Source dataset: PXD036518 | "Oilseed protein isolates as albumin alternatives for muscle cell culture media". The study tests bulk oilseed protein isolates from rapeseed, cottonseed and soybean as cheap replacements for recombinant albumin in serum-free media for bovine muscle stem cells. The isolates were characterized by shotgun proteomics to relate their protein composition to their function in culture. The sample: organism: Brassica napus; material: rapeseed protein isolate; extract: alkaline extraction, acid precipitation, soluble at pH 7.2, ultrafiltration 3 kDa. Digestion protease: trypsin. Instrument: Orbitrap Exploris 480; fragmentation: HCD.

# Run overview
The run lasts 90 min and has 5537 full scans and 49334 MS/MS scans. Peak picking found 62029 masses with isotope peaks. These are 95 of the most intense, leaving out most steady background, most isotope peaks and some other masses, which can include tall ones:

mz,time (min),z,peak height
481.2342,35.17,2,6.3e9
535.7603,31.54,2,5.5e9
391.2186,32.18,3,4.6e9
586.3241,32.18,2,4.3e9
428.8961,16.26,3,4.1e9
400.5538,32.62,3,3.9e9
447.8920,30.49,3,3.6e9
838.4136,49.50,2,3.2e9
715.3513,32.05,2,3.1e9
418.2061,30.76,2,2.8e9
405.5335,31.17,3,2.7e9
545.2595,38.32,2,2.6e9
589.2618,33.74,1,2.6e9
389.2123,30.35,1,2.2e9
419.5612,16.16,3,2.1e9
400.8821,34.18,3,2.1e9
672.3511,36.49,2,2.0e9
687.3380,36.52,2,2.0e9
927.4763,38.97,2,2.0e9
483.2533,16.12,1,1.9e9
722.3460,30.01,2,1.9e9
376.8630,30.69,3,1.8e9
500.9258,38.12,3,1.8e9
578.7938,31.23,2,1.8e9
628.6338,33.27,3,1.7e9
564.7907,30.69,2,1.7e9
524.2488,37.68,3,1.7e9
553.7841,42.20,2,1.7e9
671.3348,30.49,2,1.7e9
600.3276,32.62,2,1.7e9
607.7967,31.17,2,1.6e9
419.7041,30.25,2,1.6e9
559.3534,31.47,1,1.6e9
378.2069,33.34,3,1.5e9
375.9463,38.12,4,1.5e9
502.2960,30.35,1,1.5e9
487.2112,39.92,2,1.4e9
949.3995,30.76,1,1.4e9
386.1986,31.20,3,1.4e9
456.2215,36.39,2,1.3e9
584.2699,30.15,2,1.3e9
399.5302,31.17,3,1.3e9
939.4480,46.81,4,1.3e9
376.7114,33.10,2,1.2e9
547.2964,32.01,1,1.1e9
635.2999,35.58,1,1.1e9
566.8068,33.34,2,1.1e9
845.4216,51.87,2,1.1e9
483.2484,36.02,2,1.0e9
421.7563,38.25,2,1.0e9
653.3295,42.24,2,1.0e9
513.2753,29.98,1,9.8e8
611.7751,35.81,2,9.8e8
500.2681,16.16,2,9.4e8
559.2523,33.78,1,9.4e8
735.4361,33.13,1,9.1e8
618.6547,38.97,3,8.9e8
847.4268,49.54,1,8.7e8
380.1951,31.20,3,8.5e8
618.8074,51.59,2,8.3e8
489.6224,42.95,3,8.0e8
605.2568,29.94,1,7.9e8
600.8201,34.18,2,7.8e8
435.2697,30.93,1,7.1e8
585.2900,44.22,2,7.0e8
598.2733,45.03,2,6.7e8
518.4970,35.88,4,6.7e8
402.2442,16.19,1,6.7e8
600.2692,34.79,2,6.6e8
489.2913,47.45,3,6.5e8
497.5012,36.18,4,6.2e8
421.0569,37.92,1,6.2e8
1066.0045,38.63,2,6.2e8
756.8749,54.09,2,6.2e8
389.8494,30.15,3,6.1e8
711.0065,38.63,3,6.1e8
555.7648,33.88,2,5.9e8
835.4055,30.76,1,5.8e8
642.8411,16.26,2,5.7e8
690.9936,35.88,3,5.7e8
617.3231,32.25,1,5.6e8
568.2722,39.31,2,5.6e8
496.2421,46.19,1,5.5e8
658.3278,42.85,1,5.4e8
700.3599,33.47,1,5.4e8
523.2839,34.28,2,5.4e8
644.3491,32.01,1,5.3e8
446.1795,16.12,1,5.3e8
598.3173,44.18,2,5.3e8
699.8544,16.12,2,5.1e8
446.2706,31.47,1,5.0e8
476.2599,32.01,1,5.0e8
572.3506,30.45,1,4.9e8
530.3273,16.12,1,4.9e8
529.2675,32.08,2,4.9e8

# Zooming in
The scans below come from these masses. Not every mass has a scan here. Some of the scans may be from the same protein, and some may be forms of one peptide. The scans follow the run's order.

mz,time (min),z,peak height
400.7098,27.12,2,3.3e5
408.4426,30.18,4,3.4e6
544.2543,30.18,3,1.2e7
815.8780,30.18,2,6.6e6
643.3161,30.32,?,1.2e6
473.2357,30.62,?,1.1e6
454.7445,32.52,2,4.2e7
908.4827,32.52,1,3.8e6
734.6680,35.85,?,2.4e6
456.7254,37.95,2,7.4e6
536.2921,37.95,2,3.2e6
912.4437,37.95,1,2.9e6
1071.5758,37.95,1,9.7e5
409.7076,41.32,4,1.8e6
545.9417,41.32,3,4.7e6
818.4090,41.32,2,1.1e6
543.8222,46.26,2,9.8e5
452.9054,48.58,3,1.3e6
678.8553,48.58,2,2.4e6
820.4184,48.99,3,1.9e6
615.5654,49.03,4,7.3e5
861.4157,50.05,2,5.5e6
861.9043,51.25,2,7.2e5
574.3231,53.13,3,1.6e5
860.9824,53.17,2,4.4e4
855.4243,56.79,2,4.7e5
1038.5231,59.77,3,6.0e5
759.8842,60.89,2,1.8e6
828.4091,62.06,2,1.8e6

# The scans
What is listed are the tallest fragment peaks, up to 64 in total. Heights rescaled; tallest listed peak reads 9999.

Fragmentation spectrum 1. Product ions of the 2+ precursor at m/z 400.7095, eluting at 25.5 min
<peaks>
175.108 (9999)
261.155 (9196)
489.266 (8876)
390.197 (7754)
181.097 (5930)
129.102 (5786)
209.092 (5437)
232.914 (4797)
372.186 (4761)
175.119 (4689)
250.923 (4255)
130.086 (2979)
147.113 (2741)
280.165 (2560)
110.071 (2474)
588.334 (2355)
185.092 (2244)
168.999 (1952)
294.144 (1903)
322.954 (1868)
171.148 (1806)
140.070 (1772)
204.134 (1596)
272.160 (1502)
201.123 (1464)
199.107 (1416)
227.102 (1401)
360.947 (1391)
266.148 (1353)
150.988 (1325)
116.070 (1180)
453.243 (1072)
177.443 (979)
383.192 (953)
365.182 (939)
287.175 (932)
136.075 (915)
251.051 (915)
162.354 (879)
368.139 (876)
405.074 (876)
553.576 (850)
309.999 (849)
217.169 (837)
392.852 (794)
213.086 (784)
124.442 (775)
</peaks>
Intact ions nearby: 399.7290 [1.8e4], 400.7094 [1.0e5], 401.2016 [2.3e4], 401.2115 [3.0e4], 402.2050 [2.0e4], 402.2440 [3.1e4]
Annotated peaks: none
Interpretation: no peptide assigned

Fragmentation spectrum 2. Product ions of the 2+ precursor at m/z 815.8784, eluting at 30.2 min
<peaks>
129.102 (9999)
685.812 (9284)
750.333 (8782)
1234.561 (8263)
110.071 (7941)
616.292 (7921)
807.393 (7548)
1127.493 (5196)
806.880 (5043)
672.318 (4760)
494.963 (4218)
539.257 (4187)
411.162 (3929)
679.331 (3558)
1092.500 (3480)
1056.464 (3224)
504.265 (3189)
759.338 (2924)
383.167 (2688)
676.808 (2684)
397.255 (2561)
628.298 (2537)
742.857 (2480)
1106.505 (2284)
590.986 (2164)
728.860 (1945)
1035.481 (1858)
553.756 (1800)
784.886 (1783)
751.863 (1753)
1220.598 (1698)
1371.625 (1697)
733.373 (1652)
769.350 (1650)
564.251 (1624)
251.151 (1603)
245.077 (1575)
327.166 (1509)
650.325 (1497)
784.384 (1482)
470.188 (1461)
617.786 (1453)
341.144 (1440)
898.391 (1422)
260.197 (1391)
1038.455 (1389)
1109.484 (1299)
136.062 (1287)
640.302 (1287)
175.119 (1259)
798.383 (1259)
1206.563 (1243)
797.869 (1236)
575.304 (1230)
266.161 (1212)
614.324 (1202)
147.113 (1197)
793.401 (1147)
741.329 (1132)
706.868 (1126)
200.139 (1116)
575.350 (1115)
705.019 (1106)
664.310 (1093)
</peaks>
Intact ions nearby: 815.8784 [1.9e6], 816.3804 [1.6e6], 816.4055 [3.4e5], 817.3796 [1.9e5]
Annotated peaks: y4 = 504.265, y5 +A = 575.304, y7 +SA = 733.373, y10 +TEE = 1092.500, y11 +K = 1220.598, y12++ +H = 679.331, b4 = 411.162, b5 +K = 539.257, b6 +T = 640.302, b7 +E = 769.350, b8 +E = 898.391, b10 +SA = 1056.464, b11 +A = 1127.493, b11++ = 564.251, b12++ +K = 628.298, b13++ +D = 685.812, b14++ +E = 750.333, b10-H2O = 1038.455, b11-H2O = 1109.484, b13-H2O++ = 676.808, b14-H2O++ = 741.329, a4 = 383.167, precursor-H2O++ = 806.880, internal AK = 200.139, internal DE = 245.077, internal HK = 266.161, Imm-H = 110.071
Interpretation: SGEHKTEESAAKDEL - very high, 99%

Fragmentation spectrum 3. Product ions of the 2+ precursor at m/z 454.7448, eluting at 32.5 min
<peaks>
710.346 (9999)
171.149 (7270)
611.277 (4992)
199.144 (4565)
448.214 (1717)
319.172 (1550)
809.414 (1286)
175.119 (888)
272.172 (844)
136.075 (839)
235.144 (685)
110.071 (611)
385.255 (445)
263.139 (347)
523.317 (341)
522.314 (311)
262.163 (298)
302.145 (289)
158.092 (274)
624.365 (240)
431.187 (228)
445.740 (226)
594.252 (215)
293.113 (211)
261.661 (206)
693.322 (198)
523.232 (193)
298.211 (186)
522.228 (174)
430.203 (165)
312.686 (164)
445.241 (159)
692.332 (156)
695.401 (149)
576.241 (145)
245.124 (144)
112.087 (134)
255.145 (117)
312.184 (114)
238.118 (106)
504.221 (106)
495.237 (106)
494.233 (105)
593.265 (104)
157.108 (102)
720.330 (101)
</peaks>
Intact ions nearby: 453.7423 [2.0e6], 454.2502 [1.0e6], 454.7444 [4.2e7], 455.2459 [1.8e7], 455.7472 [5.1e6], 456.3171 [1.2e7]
Annotated peaks: y1 +R = 175.119, y3 +GS = 319.172, y4 +E = 448.214, y5 +Y = 611.277, y6 +V = 710.346, y7 +V = 809.414, b2 +VV = 199.144, b3 +V = 298.211, y1-H2O = 157.108, y1-NH3 = 158.092, y2-NH3 = 245.124, y3-NH3 = 302.145, y4-H2O = 430.203, y4-NH3 = 431.187, y5-H2O = 593.265, y5-NH3 = 594.252, y6-H2O = 692.332, y6-NH3 = 693.322, a2 = 171.149, precursor-H2O++ = 445.740, internal VY-CO = 235.144, internal VY = 263.139, internal YE = 293.113, Imm-R-NH3 = 112.087, Imm-Y = 136.075
Interpretation: VVVYEGSR - very high, 99%

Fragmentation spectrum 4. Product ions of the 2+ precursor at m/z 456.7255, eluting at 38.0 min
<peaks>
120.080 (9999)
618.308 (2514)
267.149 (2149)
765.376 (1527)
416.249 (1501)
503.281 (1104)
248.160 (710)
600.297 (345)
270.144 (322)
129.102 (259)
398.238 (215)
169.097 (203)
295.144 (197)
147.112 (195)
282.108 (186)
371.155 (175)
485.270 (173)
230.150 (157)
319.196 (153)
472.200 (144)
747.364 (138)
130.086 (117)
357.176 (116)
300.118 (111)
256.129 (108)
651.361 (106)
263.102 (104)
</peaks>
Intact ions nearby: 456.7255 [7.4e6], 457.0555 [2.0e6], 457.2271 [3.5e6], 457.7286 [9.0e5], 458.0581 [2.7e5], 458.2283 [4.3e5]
Annotated peaks: y1 +K = 147.112, y2 +T = 248.160, y3 +A = 319.196, y4 +P = 416.249, y5 +S = 503.281, y6 +D = 618.308, y7 +F = 765.376, b2 +FF = 295.144, y1-H2O = 129.102, y1-NH3 = 130.086, y2-H2O = 230.150, y4-H2O = 398.238, y5-H2O = 485.270, y6-H2O = 600.297, y7-H2O = 747.364, a2 = 267.149, internal PA = 169.097, internal SPA = 256.129, internal FD = 263.102, internal PAT = 270.144, internal DSP-H2O = 282.108, internal DSP = 300.118, internal SPAT = 357.176, internal DSPA = 371.155, Imm-F = 120.080
Interpretation: FFDSPATK - very high, 99%

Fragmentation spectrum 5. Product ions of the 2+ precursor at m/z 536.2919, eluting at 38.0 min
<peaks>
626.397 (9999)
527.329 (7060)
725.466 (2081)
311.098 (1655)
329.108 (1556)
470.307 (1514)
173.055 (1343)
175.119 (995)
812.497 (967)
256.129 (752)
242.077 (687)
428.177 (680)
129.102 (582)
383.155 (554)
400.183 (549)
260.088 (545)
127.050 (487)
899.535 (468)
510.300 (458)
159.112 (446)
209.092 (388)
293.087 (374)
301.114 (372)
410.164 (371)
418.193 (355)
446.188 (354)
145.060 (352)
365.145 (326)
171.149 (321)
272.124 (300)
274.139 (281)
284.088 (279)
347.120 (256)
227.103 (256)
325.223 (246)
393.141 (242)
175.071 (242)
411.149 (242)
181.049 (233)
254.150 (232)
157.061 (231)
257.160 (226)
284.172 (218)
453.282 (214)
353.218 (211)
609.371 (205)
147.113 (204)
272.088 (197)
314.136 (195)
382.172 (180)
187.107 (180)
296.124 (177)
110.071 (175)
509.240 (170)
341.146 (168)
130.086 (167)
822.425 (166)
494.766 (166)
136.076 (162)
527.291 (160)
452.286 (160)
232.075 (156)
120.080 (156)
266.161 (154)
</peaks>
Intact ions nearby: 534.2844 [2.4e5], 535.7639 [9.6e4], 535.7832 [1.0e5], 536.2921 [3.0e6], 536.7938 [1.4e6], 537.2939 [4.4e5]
Annotated peaks: y1 +R = 175.119, y4 +PVV = 470.307, y5 +G = 527.329, y6 +V = 626.397, y7 +V = 725.466, y8 +S = 812.497, y9 +S = 899.535, b2 +GD = 173.055, b3 +S = 260.088, b4 +S = 347.120, b5 +V = 446.188, y2-NH3 = 257.160, y4-NH3 = 453.282, y5-NH3 = 510.300, y6-NH3 = 609.371, b3-H2O = 242.077, b4-H2O = 329.108, b5-H2O = 428.177, a2 = 145.060, a5 = 418.193, precursor-H2O++ = 527.291, internal SS-H2O = 157.061, internal SV-CO = 159.112, internal SS = 175.071, internal SV = 187.107, internal VGP = 254.150, internal SSV-H2O = 256.129, internal SSV = 274.139, internal VVGP = 353.218
Interpretation: GDSSVVGPVVR - very high, 99%

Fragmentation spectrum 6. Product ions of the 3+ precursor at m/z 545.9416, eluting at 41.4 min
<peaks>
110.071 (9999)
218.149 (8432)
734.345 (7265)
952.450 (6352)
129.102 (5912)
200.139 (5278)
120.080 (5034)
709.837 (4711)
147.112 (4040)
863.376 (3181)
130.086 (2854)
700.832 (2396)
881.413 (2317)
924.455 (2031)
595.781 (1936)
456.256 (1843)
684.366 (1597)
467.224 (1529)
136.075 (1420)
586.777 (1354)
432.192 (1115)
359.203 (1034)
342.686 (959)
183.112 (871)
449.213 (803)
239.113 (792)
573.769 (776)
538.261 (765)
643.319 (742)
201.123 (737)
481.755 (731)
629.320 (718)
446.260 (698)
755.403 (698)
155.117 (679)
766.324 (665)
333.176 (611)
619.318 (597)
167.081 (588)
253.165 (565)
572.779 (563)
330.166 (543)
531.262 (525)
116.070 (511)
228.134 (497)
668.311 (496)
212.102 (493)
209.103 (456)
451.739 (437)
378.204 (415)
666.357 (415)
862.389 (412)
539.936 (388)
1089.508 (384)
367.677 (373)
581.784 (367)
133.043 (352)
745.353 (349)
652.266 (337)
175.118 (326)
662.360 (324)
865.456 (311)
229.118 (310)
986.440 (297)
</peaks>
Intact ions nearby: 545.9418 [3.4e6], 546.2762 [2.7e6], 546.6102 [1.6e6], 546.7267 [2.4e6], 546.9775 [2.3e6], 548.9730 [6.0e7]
Annotated peaks: y1 +K = 147.112, y2 +A = 218.149, y3 +D = 333.176, y4 +L = 446.260, y6 +HT = 684.366, y6++ = 342.686, y7 +A = 755.403, y7++ = 378.204, y8++ +F = 451.739, b4 = 456.256, b5 +Y = 619.318, b6 +D = 734.345, b6++ = 367.677, b7 +F = 881.413, b8 +A = 952.450, b9 +H = 1089.508, b10++ +T = 595.781, b12++ +LD = 709.837, b13++ +A = 745.353, y1-H2O = 129.102, y1-NH3 = 130.086, y2-H2O = 200.139, y2-NH3 = 201.123, y6-H2O = 666.357, y10-H2O++ = 581.784, b2-NH3 = 253.165, b10-H2O++ = 586.777, b11-H2O++ = 643.319, b12-H2O++ = 700.832, a8 = 924.455, precursor-H2O+++ = 539.936, internal AH = 209.103, internal LD = 229.118, internal HT = 239.113, internal TLD = 330.166, internal HTLD = 467.224, Imm-H = 110.071, Imm-F = 120.080, Imm-Y = 136.075
Interpretation: LRADYDFAHTLDAK - very high, 99%

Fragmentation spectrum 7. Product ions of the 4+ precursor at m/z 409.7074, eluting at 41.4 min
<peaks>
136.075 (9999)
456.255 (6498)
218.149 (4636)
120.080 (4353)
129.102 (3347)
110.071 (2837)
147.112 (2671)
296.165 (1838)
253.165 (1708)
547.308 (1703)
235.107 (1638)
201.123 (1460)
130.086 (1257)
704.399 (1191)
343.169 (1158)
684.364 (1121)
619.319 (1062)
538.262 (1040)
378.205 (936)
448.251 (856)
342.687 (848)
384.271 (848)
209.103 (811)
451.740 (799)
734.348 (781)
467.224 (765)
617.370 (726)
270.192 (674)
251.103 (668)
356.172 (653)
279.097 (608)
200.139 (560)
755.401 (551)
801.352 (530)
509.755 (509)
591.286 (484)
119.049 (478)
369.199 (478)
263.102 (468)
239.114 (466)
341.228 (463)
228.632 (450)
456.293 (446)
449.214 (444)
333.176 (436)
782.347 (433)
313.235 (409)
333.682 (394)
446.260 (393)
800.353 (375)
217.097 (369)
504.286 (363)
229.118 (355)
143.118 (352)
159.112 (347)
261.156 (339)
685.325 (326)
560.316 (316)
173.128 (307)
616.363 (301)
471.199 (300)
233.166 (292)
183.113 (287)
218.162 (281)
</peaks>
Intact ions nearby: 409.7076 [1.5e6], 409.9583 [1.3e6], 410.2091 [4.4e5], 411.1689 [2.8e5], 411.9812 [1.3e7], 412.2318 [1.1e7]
Same neutral mass as scan 6, at another charge and at about the same time. Recurring here: scan 6's y2, y3, y4, y6, y6++, y7, y7++ and y8++.
Annotated peaks: y1 +K = 147.112, y2 +A = 218.149, y3 +D = 333.176, y4 +L = 446.260, y5 +T = 547.308, y6 +H = 684.364, y6++ = 342.687, y7 +A = 755.401, y7++ = 378.205, y8++ +F = 451.740, b2 +LR = 270.192, b3 +A = 341.228, b4 +D = 456.255, b4++ = 228.632, b5 +Y = 619.319, b6 +D = 734.348, y1-H2O = 129.102, y1-NH3 = 130.086, y2-H2O = 200.139, y2-NH3 = 201.123, y6-H2O++ = 333.682, y7-H2O++ = 369.199, b2-NH3 = 253.165, a3 = 313.235, internal AH = 209.103, internal LD = 229.118, internal DF-CO = 235.107, internal HT = 239.114, internal DY-CO = 251.103, internal DF = 263.102, internal DY = 279.097, internal RAD = 343.169, internal FAH = 356.172, internal HTLD = 467.224, internal DFAH = 471.199, Imm-H = 110.071, Imm-F = 120.080, Imm-Y = 136.075
Interpretation: LRADYDFAHTLDAK - very high, 99%

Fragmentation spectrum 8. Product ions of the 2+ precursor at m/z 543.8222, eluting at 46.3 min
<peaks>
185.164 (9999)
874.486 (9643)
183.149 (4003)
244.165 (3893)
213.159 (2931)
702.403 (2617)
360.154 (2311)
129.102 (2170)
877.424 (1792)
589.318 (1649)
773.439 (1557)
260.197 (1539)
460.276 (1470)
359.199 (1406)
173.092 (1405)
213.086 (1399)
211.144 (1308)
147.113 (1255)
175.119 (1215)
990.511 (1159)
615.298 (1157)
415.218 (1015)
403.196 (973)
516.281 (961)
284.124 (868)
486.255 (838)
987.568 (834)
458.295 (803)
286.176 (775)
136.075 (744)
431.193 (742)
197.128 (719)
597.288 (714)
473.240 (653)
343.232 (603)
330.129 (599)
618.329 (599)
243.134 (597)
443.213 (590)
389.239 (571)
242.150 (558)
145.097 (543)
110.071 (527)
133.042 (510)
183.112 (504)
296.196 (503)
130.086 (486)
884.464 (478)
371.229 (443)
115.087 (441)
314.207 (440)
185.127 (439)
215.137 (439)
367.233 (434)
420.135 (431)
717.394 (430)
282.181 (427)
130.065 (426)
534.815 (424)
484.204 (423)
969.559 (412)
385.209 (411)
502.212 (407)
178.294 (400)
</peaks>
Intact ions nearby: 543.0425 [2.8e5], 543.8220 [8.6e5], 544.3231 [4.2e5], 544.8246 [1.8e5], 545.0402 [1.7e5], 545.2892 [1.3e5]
Annotated peaks: y1 +K = 147.113, y2 +L = 260.197, y3 +E = 389.239, y4 +A = 460.276, y5 +E = 589.318, y6 +I = 702.403, y7 +A = 773.439, y8 +T = 874.486, y9 +I = 987.568, b2 +VI = 213.159, b3 +T = 314.207, y1-H2O = 129.102, y1-NH3 = 130.086, y3-H2O = 371.229, y9-H2O = 969.559, b3-H2O = 296.196, b4-H2O = 367.233, a2 = 185.164, precursor-H2O++ = 534.815, internal TA-CO = 145.097, internal TA = 173.092, internal AI = 185.127, internal IT-H2O = 197.128, internal IT = 215.137, internal IE = 243.134, internal ITA = 286.176, internal EAE = 330.129, internal AIEA = 385.209, internal TAIE = 415.218, internal IEAE = 443.213
Interpretation: VITAIEAELK - very high, 99%

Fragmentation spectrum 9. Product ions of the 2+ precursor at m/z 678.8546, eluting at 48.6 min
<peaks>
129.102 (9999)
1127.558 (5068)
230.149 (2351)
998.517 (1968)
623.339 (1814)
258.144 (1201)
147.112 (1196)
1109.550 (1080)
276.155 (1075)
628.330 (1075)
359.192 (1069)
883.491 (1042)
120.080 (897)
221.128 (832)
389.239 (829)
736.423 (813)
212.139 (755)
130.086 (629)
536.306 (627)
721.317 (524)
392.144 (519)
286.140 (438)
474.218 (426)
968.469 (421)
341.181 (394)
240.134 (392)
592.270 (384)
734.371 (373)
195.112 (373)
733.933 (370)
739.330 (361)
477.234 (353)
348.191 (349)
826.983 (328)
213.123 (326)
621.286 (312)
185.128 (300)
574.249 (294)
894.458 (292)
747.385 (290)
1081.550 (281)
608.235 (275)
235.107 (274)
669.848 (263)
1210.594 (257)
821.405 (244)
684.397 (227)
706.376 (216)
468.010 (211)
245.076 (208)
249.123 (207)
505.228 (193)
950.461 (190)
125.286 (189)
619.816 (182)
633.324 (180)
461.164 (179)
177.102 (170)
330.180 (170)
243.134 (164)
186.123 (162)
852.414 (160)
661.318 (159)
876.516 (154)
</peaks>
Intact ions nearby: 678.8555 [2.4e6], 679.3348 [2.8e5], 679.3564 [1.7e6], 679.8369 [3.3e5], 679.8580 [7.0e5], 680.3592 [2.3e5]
Annotated peaks: y1 +K = 147.112, y2 +E = 276.155, y3 +I = 389.239, y4 +F = 536.306, y5 +S = 623.339, y6 +I = 736.423, y7 +F = 883.491, y8 +D = 998.517, y9 +E = 1127.558, y10++ +K = 628.330, b2 +TK = 230.149, b3 +E = 359.192, b4 +D = 474.218, b5 +F = 621.286, b6 +I = 734.371, b7 +S = 821.405, b8 +F = 968.469, b9 +I = 1081.550, b10 +E = 1210.594, y1-H2O = 129.102, y1-NH3 = 130.086, y2-H2O = 258.144, y9-H2O = 1109.550, y10-NH3++ = 619.816, b2-H2O = 212.139, b2-NH3 = 213.123, b3-H2O = 341.181, b8-H2O = 950.461, a6 = 706.376, precursor-H2O++ = 669.848, internal SF = 235.107, internal IE = 243.134, internal ED = 245.076, internal FIS-H2O = 330.180, internal FIS = 348.191, internal EDF = 392.144, internal SFIE = 477.234, internal EDFI = 505.228, Imm-F = 120.080
Interpretation: TKEDFISFIEK - very high, 99%

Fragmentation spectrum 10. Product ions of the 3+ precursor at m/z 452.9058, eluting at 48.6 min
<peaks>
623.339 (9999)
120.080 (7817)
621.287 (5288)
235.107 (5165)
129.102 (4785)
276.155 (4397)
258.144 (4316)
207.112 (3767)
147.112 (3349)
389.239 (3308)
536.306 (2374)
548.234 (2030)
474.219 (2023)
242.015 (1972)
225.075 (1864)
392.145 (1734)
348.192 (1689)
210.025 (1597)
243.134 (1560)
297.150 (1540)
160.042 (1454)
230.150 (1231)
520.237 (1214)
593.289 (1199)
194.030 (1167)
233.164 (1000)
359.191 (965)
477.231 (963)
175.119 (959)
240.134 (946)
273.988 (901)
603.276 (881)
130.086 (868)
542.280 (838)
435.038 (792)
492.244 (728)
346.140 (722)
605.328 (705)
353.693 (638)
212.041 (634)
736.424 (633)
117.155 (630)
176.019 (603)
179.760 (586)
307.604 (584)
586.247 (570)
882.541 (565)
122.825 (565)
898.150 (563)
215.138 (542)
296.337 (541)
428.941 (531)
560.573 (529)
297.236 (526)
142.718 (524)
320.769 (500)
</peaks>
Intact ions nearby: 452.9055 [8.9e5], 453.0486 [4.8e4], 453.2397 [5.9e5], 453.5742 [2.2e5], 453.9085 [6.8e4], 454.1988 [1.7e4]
Same neutral mass as scan 9, at another charge and at about the same time. Recurring here: that scan's b4, b5, y1, y2, y3, y4, y5 and y6.
Annotated peaks: y1 +K = 147.112, y2 +E = 276.155, y3 +I = 389.239, y4 +F = 536.306, y5 +S = 623.339, y6 +I = 736.424, b2 +TK = 230.150, b3 +E = 359.191, b4 +D = 474.219, b5 +F = 621.287, y1-H2O = 129.102, y1-NH3 = 130.086, y2-H2O = 258.144, y5-H2O = 605.328, b5-H2O = 603.276, a5 = 593.289, internal SF-CO = 207.112, internal IE-CO = 215.138, internal SF = 235.107, internal IE = 243.134, internal FIS = 348.192, internal EDF = 392.145, internal SFIE = 477.231, internal KEDF = 520.237, Imm-F = 120.080
Interpretation: TKEDFISFIEK - very high, 99%

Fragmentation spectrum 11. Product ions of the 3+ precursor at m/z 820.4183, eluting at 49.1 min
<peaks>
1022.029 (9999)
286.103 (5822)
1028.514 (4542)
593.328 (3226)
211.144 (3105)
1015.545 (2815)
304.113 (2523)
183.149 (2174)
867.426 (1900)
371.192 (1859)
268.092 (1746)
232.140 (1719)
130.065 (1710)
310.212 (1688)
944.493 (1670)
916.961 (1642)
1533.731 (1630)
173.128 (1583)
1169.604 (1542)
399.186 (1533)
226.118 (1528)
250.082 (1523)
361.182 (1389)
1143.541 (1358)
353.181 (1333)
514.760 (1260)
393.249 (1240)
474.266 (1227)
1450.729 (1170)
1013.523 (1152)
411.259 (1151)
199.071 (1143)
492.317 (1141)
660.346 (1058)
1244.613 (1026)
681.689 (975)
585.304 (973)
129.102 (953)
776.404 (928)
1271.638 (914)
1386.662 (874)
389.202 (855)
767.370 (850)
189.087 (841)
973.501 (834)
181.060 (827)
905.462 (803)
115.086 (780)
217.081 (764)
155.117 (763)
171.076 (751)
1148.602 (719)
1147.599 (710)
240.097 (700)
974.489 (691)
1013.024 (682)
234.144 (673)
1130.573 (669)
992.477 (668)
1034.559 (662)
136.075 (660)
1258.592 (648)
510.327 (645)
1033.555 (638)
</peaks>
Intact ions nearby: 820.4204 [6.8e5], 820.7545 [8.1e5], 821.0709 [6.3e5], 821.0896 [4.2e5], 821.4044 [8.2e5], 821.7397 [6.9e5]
Annotated peaks: y2 +SK = 234.144, y5 +PYV = 593.328, y9 = 1028.514, y9++ = 514.760, y10 +D = 1143.541, y11 +K = 1271.638, y12 +D = 1386.662, y13 +F = 1533.731, y13++ = 767.370, y15++ +TV = 867.426, y16++ +V = 916.961, y17++ +L = 973.501, y18++ +P = 1022.029, b2 +ES = 217.081, b3 +S = 304.113, y1-H2O = 129.102, y18-H2O++ = 1013.024, y18-NH3++ = 1013.523, b2-H2O = 199.071, b3-H2O = 286.103, b4-H2O = 399.186, a2 = 189.087, internal IP-CO = 183.149, internal IP = 211.144, internal PLV = 310.212, internal SIPL = 411.259, internal PLVTV = 510.327, Imm-Y = 136.075
Interpretation: ESSIPLVTVFDKDPSNHPYVSK - very high, 99%

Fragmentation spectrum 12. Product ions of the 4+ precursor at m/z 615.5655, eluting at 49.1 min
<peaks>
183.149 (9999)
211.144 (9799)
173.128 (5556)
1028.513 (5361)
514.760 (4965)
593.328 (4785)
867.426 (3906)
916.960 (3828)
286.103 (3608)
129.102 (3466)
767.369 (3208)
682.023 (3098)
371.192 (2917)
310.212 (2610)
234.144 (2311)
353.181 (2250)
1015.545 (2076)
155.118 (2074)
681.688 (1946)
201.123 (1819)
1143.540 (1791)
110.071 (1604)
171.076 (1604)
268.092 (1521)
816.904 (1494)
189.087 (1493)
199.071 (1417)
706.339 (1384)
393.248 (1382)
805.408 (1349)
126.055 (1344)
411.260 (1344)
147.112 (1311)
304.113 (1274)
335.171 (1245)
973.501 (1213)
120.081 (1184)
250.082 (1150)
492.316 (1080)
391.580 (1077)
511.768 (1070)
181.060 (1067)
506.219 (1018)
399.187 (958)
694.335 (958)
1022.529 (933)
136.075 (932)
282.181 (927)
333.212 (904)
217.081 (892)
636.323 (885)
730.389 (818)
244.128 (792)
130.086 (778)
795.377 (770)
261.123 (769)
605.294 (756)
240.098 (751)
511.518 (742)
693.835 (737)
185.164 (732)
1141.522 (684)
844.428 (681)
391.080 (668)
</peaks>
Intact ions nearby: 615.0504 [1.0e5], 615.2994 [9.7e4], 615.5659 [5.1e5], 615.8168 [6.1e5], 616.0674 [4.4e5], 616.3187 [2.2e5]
Same neutral mass as scan 11, in a different charge state and at about the same time. The peaks in common include that scan's y5, y9, y9++, y10, y13++, y15++, y16++ and y17++.
Annotated peaks: y1 +K = 147.112, y2 +S = 234.144, y3 +V = 333.212, y5 +PY = 593.328, y6 +H = 730.389, y7 +N = 844.428, y9 +PS = 1028.513, y9++ = 514.760, y10 +D = 1143.540, y11++ +K = 636.323, y12++ +D = 693.835, y13++ +F = 767.369, y14++ +V = 816.904, y15++ +T = 867.426, y16++ +V = 916.960, y17++ +L = 973.501, y18+++ +P = 681.688, b2 +ES = 217.081, b3 +S = 304.113, y1-H2O = 129.102, y1-NH3 = 130.086, b2-H2O = 199.071, b3-H2O = 286.103, b4-H2O = 399.187, a2 = 189.087, internal SI-CO = 173.128, internal IP-CO = 183.149, internal SI = 201.123, internal IP = 211.144, internal DK = 244.128, internal PY = 261.123, internal PLV = 310.212, internal SIPL = 411.260, Imm-H = 110.071, Imm-F = 120.081, Imm-Y = 136.075, y18+++ iso1 = 682.023, y12++ iso1 = 694.335
Interpretation: ESSIPLVTVFDKDPSNHPYVSK - very high, 99%

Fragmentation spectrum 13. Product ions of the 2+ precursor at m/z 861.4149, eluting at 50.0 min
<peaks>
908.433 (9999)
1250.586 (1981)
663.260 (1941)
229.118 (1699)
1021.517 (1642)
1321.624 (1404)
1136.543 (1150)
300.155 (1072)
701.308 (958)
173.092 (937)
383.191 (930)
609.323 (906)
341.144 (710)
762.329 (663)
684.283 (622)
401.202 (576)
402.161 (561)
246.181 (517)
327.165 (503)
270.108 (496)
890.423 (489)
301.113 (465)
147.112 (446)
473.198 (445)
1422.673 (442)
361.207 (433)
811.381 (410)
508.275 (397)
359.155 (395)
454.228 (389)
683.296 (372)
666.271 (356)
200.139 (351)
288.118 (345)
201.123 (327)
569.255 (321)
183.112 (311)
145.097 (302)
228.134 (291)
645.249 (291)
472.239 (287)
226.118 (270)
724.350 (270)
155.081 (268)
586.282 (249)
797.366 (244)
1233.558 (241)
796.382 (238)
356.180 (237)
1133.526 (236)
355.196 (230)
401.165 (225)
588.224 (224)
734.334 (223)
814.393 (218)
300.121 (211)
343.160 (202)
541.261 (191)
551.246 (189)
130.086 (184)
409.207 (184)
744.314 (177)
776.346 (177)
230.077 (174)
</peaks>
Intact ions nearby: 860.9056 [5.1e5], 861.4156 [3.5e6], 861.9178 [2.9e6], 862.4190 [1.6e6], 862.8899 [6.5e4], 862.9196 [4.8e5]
Annotated peaks: y1 +K = 147.112, y2 +V = 246.181, y3 +D = 361.207, y4 +F = 508.275, y5 +T = 609.323, y6 +D = 724.350, y7 +S = 811.381, y8 +P = 908.433, y9 +I = 1021.517, y10 +D = 1136.543, y11 +N = 1250.586, y12 +A = 1321.624, y13 +T = 1422.673, b2 +LD = 229.118, b3 +A = 300.155, b4 +T = 401.202, b5 +A = 472.239, b6 +N = 586.282, b7 +D = 701.308, b8 +I = 814.393, y1-NH3 = 130.086, y8-H2O = 890.423, y11-NH3 = 1233.558, b4-H2O = 383.191, b5-H2O = 454.228, b6-NH3 = 569.255, b7-H2O = 683.296, b7-NH3 = 684.283, b8-H2O = 796.382, b8-NH3 = 797.366, a2 = 201.123, internal AT-CO = 145.097, internal AT-H2O = 155.081, internal AT = 173.092, internal ND = 230.077, internal DAT-H2O = 270.108, internal DAT = 288.118, internal PSD = 300.121, internal AND = 301.113, internal NDI = 343.160, internal DATA = 359.155, internal PSDT = 401.165, internal TAND = 402.161, internal PSDTFD = 663.260
Interpretation: LDATANDIPSDTFDVK - very high, 99%

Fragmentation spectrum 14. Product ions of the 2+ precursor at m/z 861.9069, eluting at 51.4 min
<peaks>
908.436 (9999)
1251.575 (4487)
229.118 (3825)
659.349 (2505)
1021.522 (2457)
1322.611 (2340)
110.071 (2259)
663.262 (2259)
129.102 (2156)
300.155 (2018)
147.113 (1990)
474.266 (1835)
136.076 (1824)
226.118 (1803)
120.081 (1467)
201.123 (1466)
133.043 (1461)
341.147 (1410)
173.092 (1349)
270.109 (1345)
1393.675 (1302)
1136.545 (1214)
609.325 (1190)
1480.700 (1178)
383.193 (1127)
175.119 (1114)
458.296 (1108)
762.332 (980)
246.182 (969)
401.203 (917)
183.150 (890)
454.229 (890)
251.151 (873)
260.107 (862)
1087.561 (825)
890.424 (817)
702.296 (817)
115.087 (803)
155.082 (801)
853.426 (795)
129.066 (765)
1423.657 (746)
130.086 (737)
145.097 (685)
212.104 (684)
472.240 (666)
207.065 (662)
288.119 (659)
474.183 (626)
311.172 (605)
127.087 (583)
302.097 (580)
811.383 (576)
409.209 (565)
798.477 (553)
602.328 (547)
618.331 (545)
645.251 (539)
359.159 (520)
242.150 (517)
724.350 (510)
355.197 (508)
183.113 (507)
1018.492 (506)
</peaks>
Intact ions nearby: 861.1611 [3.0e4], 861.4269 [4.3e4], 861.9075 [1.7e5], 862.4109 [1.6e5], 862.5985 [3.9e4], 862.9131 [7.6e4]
Compared with scan 13, this peptide measures about 0.98 Da heavier. Shared peaks include scan 13's y1, y2, y5, y6, y7, y8, y9 and y10. Shifted by that mass: that scan's b7 to 702.296, y11 to 1251.575, y12 to 1322.611, y13 to 1423.657.
Annotated peaks: y1 +K = 147.113, y2 +V = 246.182, y5 +TFD = 609.325, y6 +D = 724.350, y7 +S = 811.383, y8 +P = 908.436, y9 +I = 1021.522, y10 +D = 1136.545, y11 +N[+0.9840] = 1251.575, y12 +A = 1322.611, y13 +T = 1423.657, b2 +LD = 229.118, b3 +A = 300.155, b4 +T = 401.203, b5 +A = 472.240, b7 +N[+0.9840]D = 702.296, y1-H2O = 129.102, y1-NH3 = 130.086, y8-H2O = 890.424, b4-H2O = 383.193, b5-H2O = 454.229, a2 = 201.123, internal AT-CO = 145.097, internal AT-H2O = 155.082, internal AT = 173.092, internal DAT-H2O = 270.109, internal DAT = 288.119, internal AN[+0.9840]D = 302.097, internal DATA = 359.159, internal PSDTFD = 663.262, Imm-F = 120.081
Interpretation: LDATAN[+0.9840]DIPSDTFDVK - very high, 99%

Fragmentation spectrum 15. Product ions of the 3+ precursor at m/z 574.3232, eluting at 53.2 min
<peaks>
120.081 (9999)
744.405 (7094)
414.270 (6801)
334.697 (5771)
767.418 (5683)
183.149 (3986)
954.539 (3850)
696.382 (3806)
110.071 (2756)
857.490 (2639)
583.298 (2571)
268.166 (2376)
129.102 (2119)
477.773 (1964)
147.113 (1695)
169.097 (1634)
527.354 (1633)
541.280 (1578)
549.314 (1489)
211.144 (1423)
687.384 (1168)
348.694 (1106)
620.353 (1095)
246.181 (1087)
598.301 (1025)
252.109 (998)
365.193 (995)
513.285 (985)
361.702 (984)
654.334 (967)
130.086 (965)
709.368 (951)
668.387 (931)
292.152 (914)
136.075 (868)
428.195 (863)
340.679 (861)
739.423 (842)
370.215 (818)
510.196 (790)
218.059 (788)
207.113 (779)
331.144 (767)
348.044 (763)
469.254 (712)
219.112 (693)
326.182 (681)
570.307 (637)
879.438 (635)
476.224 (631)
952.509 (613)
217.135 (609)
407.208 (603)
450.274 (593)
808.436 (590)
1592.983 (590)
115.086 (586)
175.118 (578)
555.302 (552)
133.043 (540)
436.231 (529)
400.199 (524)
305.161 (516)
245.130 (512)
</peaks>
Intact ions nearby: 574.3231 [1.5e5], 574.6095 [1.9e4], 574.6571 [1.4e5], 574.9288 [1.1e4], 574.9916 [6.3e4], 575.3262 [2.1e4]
Annotated peaks: y1 +K = 147.113, y2 +V = 246.181, y4 +PA = 414.270, y5 +L = 527.354, y6 +C[+57.0215] = 687.384, y7 +G = 744.405, y8 +L = 857.490, y9 +P = 954.539, y9++ = 477.773, b2 +FA = 219.112, b4 +LH = 469.254, b5 +N = 583.298, b5++ = 292.152, b6 +L = 696.382, b6++ = 348.694, b7 +A = 767.418, y1-H2O = 129.102, y1-NH3 = 130.086, a5 = 555.302, a6 = 668.387, a7 = 739.423, internal AP = 169.097, internal PL-CO = 183.149, internal PL = 211.144, internal GC[+57.0215] = 218.059, internal HN = 252.109, internal PLG = 268.166, internal LGC[+57.0215] = 331.144, internal LHN = 365.193, internal PLGC[+57.0215] = 428.195, internal ALHN = 436.231, internal PLGC[+57.0215]L = 541.280, Imm-H = 110.071, Imm-F = 120.081, Imm-C(cam) = 133.043
Interpretation: FALHNLAPLGC[+57.0215]LPAVK - very high, 99%

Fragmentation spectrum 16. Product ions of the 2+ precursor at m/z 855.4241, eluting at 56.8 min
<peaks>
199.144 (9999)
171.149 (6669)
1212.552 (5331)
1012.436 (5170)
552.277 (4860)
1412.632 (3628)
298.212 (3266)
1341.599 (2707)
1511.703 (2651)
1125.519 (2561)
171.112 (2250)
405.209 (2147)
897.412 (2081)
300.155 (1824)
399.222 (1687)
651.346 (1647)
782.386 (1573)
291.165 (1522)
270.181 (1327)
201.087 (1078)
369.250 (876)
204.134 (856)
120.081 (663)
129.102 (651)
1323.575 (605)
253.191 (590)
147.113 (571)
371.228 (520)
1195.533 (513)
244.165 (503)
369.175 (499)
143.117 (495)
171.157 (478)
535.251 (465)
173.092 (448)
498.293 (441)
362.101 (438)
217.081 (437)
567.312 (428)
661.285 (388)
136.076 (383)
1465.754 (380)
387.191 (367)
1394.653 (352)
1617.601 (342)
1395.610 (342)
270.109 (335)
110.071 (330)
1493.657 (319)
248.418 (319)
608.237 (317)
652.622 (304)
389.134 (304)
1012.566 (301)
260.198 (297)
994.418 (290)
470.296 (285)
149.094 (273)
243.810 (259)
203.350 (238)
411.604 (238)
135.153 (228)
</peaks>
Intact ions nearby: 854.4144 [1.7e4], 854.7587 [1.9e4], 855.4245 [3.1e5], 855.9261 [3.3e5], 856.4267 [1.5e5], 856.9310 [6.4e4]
Annotated peaks: y1 +K = 147.113, y2 +G = 204.134, y3 +S = 291.165, y4 +N = 405.209, y5 +F = 552.277, y6 +V = 651.346, y7 +M = 782.386, y8 +D = 897.412, y9 +D = 1012.436, y10 +L = 1125.519, y11 +S = 1212.552, y12 +E = 1341.599, y13 +A = 1412.632, y14 +V = 1511.703, b2 +VV = 199.144, b3 +V = 298.212, b4 +A = 369.250, b5 +E = 498.293, y1-H2O = 129.102, y5-NH3 = 535.251, y11-NH3 = 1195.533, y12-H2O = 1323.575, y13-NH3 = 1395.610, b6-H2O = 567.312, a2 = 171.149, a5 = 470.296, internal VA-CO = 143.117, internal VA = 171.112, internal AE-CO = 173.092, internal AE = 201.087, internal ES = 217.081, internal VVA = 270.181, internal VAE = 300.155, internal DDM = 362.101, internal VVAE = 399.222, Imm-F = 120.081
Interpretation: VVVAESLDDMVFNSGK - very high, 99%

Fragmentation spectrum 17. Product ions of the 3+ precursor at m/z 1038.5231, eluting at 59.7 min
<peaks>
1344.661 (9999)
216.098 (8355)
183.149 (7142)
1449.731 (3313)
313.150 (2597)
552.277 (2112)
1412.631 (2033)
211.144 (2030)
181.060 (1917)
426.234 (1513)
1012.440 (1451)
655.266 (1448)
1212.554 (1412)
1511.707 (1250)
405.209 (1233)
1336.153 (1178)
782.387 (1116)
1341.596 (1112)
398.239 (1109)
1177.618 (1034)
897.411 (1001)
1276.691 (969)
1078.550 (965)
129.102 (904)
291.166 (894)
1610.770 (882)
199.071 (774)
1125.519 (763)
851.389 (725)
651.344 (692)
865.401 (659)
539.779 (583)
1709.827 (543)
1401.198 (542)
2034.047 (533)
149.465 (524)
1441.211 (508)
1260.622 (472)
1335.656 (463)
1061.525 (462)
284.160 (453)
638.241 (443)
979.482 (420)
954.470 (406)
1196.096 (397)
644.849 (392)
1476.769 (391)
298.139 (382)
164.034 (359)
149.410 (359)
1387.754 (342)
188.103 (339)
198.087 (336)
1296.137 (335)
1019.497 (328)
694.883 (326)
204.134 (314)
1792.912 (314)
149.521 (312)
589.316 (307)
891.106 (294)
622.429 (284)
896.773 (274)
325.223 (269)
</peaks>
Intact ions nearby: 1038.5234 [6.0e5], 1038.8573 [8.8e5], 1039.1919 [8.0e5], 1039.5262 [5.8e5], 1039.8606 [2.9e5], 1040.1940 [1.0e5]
Relative to scan 16, the neutral mass is about 1403.71 Da heavier. Shared peaks include that scan's y7, y8, y9, y10, y11, y12, y13 and y14.
Annotated peaks: y2 +GK = 204.134, y3 +S = 291.166, y4 +N = 405.209, y5 +F = 552.277, y6 +V = 651.344, y7 +M = 782.387, y8 +D = 897.411, y9 +D = 1012.440, y10 +L = 1125.519, y11 +S = 1212.554, y12 +E = 1341.596, y13 +A = 1412.631, y14 +V = 1511.707, y15 +V = 1610.770, y16 +V = 1709.827, y19 +PVK = 2034.047, y22++ +NNE = 1196.096, y23++ +E = 1260.622, y24++ +A = 1296.137, y25++ +P = 1344.661, y26++ +I = 1401.198, y27++ +P = 1449.731, b2 +SQ = 216.098, b3 +P = 313.150, b4 +I = 426.234, y1-H2O = 129.102, y25-H2O++ = 1335.656, y25-NH3++ = 1336.153, y27-NH3++ = 1441.211, b2-H2O = 198.087, b2-NH3 = 199.071, a2 = 188.103, a4 = 398.239, internal PI-CO = 183.149, internal PI = 211.144, internal PAE = 298.139, internal PVK = 325.223, internal PVKVVV = 622.429, internal PAENNE = 655.266
Interpretation: SQPIPAENNEPVKVVVAESLDDMVFNSGK - very high, 99%

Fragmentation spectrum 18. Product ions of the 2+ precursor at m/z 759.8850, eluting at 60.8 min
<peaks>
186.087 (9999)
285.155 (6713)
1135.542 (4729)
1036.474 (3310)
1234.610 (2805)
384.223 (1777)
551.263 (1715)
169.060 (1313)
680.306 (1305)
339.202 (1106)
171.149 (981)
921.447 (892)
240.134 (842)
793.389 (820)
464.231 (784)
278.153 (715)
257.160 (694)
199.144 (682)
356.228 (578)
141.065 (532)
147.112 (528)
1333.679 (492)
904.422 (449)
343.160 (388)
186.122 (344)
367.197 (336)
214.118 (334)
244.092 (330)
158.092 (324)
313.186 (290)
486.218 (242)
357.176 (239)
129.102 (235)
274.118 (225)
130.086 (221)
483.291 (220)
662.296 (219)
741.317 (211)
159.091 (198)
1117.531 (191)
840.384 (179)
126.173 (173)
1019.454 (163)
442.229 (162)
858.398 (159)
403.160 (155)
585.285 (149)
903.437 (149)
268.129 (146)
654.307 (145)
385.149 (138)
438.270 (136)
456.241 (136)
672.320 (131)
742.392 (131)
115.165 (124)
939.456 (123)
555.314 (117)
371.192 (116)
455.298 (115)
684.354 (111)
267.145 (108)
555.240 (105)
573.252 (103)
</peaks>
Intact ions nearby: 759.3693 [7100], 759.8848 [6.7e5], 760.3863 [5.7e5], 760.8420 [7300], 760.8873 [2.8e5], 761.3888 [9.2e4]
Annotated peaks: y1 +K = 147.112, y2 +M = 278.153, y3 +W = 464.231, y4 +S = 551.263, y5 +E = 680.306, y6 +I = 793.389, y7 +Q = 921.447, y8 +D = 1036.474, y9 +V = 1135.542, y10 +V = 1234.610, y11 +V = 1333.679, b2 +AN = 186.087, b3 +V = 285.155, b4 +V = 384.223, b5 +V = 483.291, y1-H2O = 129.102, y1-NH3 = 130.086, y5-H2O = 662.296, y7-H2O = 903.437, y7-NH3 = 904.422, y8-NH3 = 1019.454, y9-H2O = 1117.531, b2-NH3 = 169.060, b3-H2O = 267.145, b3-NH3 = 268.129, b4-NH3 = 367.197, a2 = 158.092, a3 = 257.160, a4 = 356.228, a5 = 455.298, internal VV-CO = 171.149, internal NV-CO = 186.122, internal VV = 199.144, internal NV = 214.118, internal DQ = 244.092, internal SW = 274.118, internal NVV = 313.186, internal VDQ = 343.160, internal DQI = 357.176, internal QIE = 371.192, internal ESW-H2O = 385.149, internal ESW = 403.160, internal VVDQ = 442.229, internal VDQI = 456.241, internal DQIE = 486.218, Imm-W = 159.091
Interpretation: ANVVVDQIESWMK - very high, 99%

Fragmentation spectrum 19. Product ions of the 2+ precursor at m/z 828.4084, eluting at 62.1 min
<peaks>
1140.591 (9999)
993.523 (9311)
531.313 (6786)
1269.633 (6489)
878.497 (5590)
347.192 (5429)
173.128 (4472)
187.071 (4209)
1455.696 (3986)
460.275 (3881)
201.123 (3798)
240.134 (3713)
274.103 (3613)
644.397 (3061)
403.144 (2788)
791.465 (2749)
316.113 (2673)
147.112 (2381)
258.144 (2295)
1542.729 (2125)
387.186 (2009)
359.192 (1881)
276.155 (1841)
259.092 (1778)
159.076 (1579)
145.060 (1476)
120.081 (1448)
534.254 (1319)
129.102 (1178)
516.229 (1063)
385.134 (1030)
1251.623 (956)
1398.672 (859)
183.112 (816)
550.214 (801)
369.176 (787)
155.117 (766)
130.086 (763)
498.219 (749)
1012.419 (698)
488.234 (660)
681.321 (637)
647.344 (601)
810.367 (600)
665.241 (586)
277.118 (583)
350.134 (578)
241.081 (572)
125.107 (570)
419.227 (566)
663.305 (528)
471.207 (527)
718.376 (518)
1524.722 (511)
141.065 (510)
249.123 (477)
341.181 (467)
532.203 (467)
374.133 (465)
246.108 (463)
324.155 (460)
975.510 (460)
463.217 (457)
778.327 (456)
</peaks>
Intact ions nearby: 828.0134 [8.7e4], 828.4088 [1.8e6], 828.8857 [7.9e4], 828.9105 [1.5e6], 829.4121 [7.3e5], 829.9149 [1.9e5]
Annotated peaks: y1 +K = 147.112, y2 +E = 276.155, y3 +A = 347.192, y4 +L = 460.275, y5 +A = 531.313, y6 +I = 644.397, y7 +F = 791.465, y8 +S = 878.497, y9 +D = 993.523, y10 +F = 1140.591, y11 +E = 1269.633, y12 +E = 1398.672, y13 +G = 1455.696, y14 +S = 1542.729, b2 +LS = 201.123, b3 +G = 258.144, b4 +E = 387.186, b5 +E = 516.229, b7 +FD = 778.327, b9 +SF = 1012.419, y1-H2O = 129.102, y1-NH3 = 130.086, y9-H2O = 975.510, y11-H2O = 1251.623, y14-H2O = 1524.722, b2-H2O = 183.112, b3-H2O = 240.134, b4-H2O = 369.176, b5-H2O = 498.219, a2 = 173.128, a4 = 359.192, a5 = 488.234, internal SG = 145.060, internal GE-CO = 159.076, internal GE = 187.071, internal EE-H2O = 241.081, internal EF-CO = 249.123, internal EE = 259.092, internal SGE = 274.103, internal EF = 277.118, internal GEE = 316.113, internal FDS = 350.134, internal SGEE = 403.144, internal SFIA = 419.227, internal DSFI = 463.217, Imm-F = 120.081
Interpretation: LSGEEFDSFIALAEK - very high, 99%

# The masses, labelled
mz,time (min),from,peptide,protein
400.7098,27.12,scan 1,unknown,-
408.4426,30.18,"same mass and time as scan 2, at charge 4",SGEHKTEESAAKDEL,Protein disulfide-isomerase (A0ABQ8CTG3)
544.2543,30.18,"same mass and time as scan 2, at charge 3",SGEHKTEESAAKDEL,Protein disulfide-isomerase (A0ABQ8CTG3)
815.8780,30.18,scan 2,SGEHKTEESAAKDEL,Protein disulfide-isomerase (A0ABQ8CTG3)
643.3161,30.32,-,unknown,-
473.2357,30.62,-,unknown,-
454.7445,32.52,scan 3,VVVYEGSR,Protein disulfide-isomerase (A0ABQ8CTG3)
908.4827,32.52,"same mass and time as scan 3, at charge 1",VVVYEGSR,Protein disulfide-isomerase (A0ABQ8CTG3)
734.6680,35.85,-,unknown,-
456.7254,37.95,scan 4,FFDSPATK,Protein disulfide-isomerase (A0ABQ8CTG3)
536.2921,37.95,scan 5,GDSSVVGPVVR,Protein disulfide-isomerase (A0ABQ8CTG3)
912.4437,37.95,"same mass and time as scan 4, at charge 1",FFDSPATK,Protein disulfide-isomerase (A0ABQ8CTG3)
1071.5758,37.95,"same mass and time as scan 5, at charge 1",GDSSVVGPVVR,Protein disulfide-isomerase (A0ABQ8CTG3)
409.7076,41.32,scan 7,LRADYDFAHTLDAK,Protein disulfide-isomerase (A0ABQ8CTG3)
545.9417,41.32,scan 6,LRADYDFAHTLDAK,Protein disulfide-isomerase (A0ABQ8CTG3)
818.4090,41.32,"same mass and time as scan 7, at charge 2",LRADYDFAHTLDAK,Protein disulfide-isomerase (A0ABQ8CTG3)
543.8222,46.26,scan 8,VITAIEAELK,hypothetical protein (A0A078IW16)
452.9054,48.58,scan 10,TKEDFISFIEK,Protein disulfide-isomerase (A0ABQ8CTG3)
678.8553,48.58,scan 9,TKEDFISFIEK,Protein disulfide-isomerase (A0ABQ8CTG3)
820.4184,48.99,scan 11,ESSIPLVTVFDKDPSNHPYVSK,Protein disulfide-isomerase (A0ABQ8CTG3)
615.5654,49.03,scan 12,ESSIPLVTVFDKDPSNHPYVSK,Protein disulfide-isomerase (A0ABQ8CTG3)
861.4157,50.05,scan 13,LDATANDIPSDTFDVK,Protein disulfide-isomerase (A0ABQ8CTG3)
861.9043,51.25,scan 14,LDATAN[+0.9840]DIPSDTFDVK,Protein disulfide-isomerase (A0ABQ8CTG3)
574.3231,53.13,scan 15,FALHNLAPLGC[+57.0215]LPAVK,hypothetical protein (A0A078IW16)
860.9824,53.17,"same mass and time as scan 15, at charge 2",FALHNLAPLGC[+57.0215]LPAVK,hypothetical protein (A0A078IW16)
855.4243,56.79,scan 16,VVVAESLDDMVFNSGK,Protein disulfide-isomerase (A0ABQ8CTG3)
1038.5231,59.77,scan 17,SQPIPAENNEPVKVVVAESLDDMVFNSGK,Protein disulfide-isomerase (A0ABQ8CTG3)
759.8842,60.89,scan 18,ANVVVDQIESWMK,Protein disulfide-isomerase (A0ABQ8CTG3)
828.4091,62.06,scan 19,LSGEEFDSFIALAEK,Protein disulfide-isomerase (A0ABQ8CTG3)

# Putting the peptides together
- Scans 2, 3, 4, 5, 6, 7, 9, 10, 11, 12, 13, 14, 16, 17, 18 and 19: 12 peptides of Protein disulfide-isomerase (HID58_027989, A0ABQ8CTG3). These scans cover residues 171-199, 204-214, 240-269, 340-352, 365-393, 432-447, 461-479 and 495-509 of its 509 residues.
- Scans 8 and 15: 2 peptides of hypothetical protein (BnaA08g29200D, A0A078IW16). These scans cover residues 177-186 and 196-211 of its 395 residues.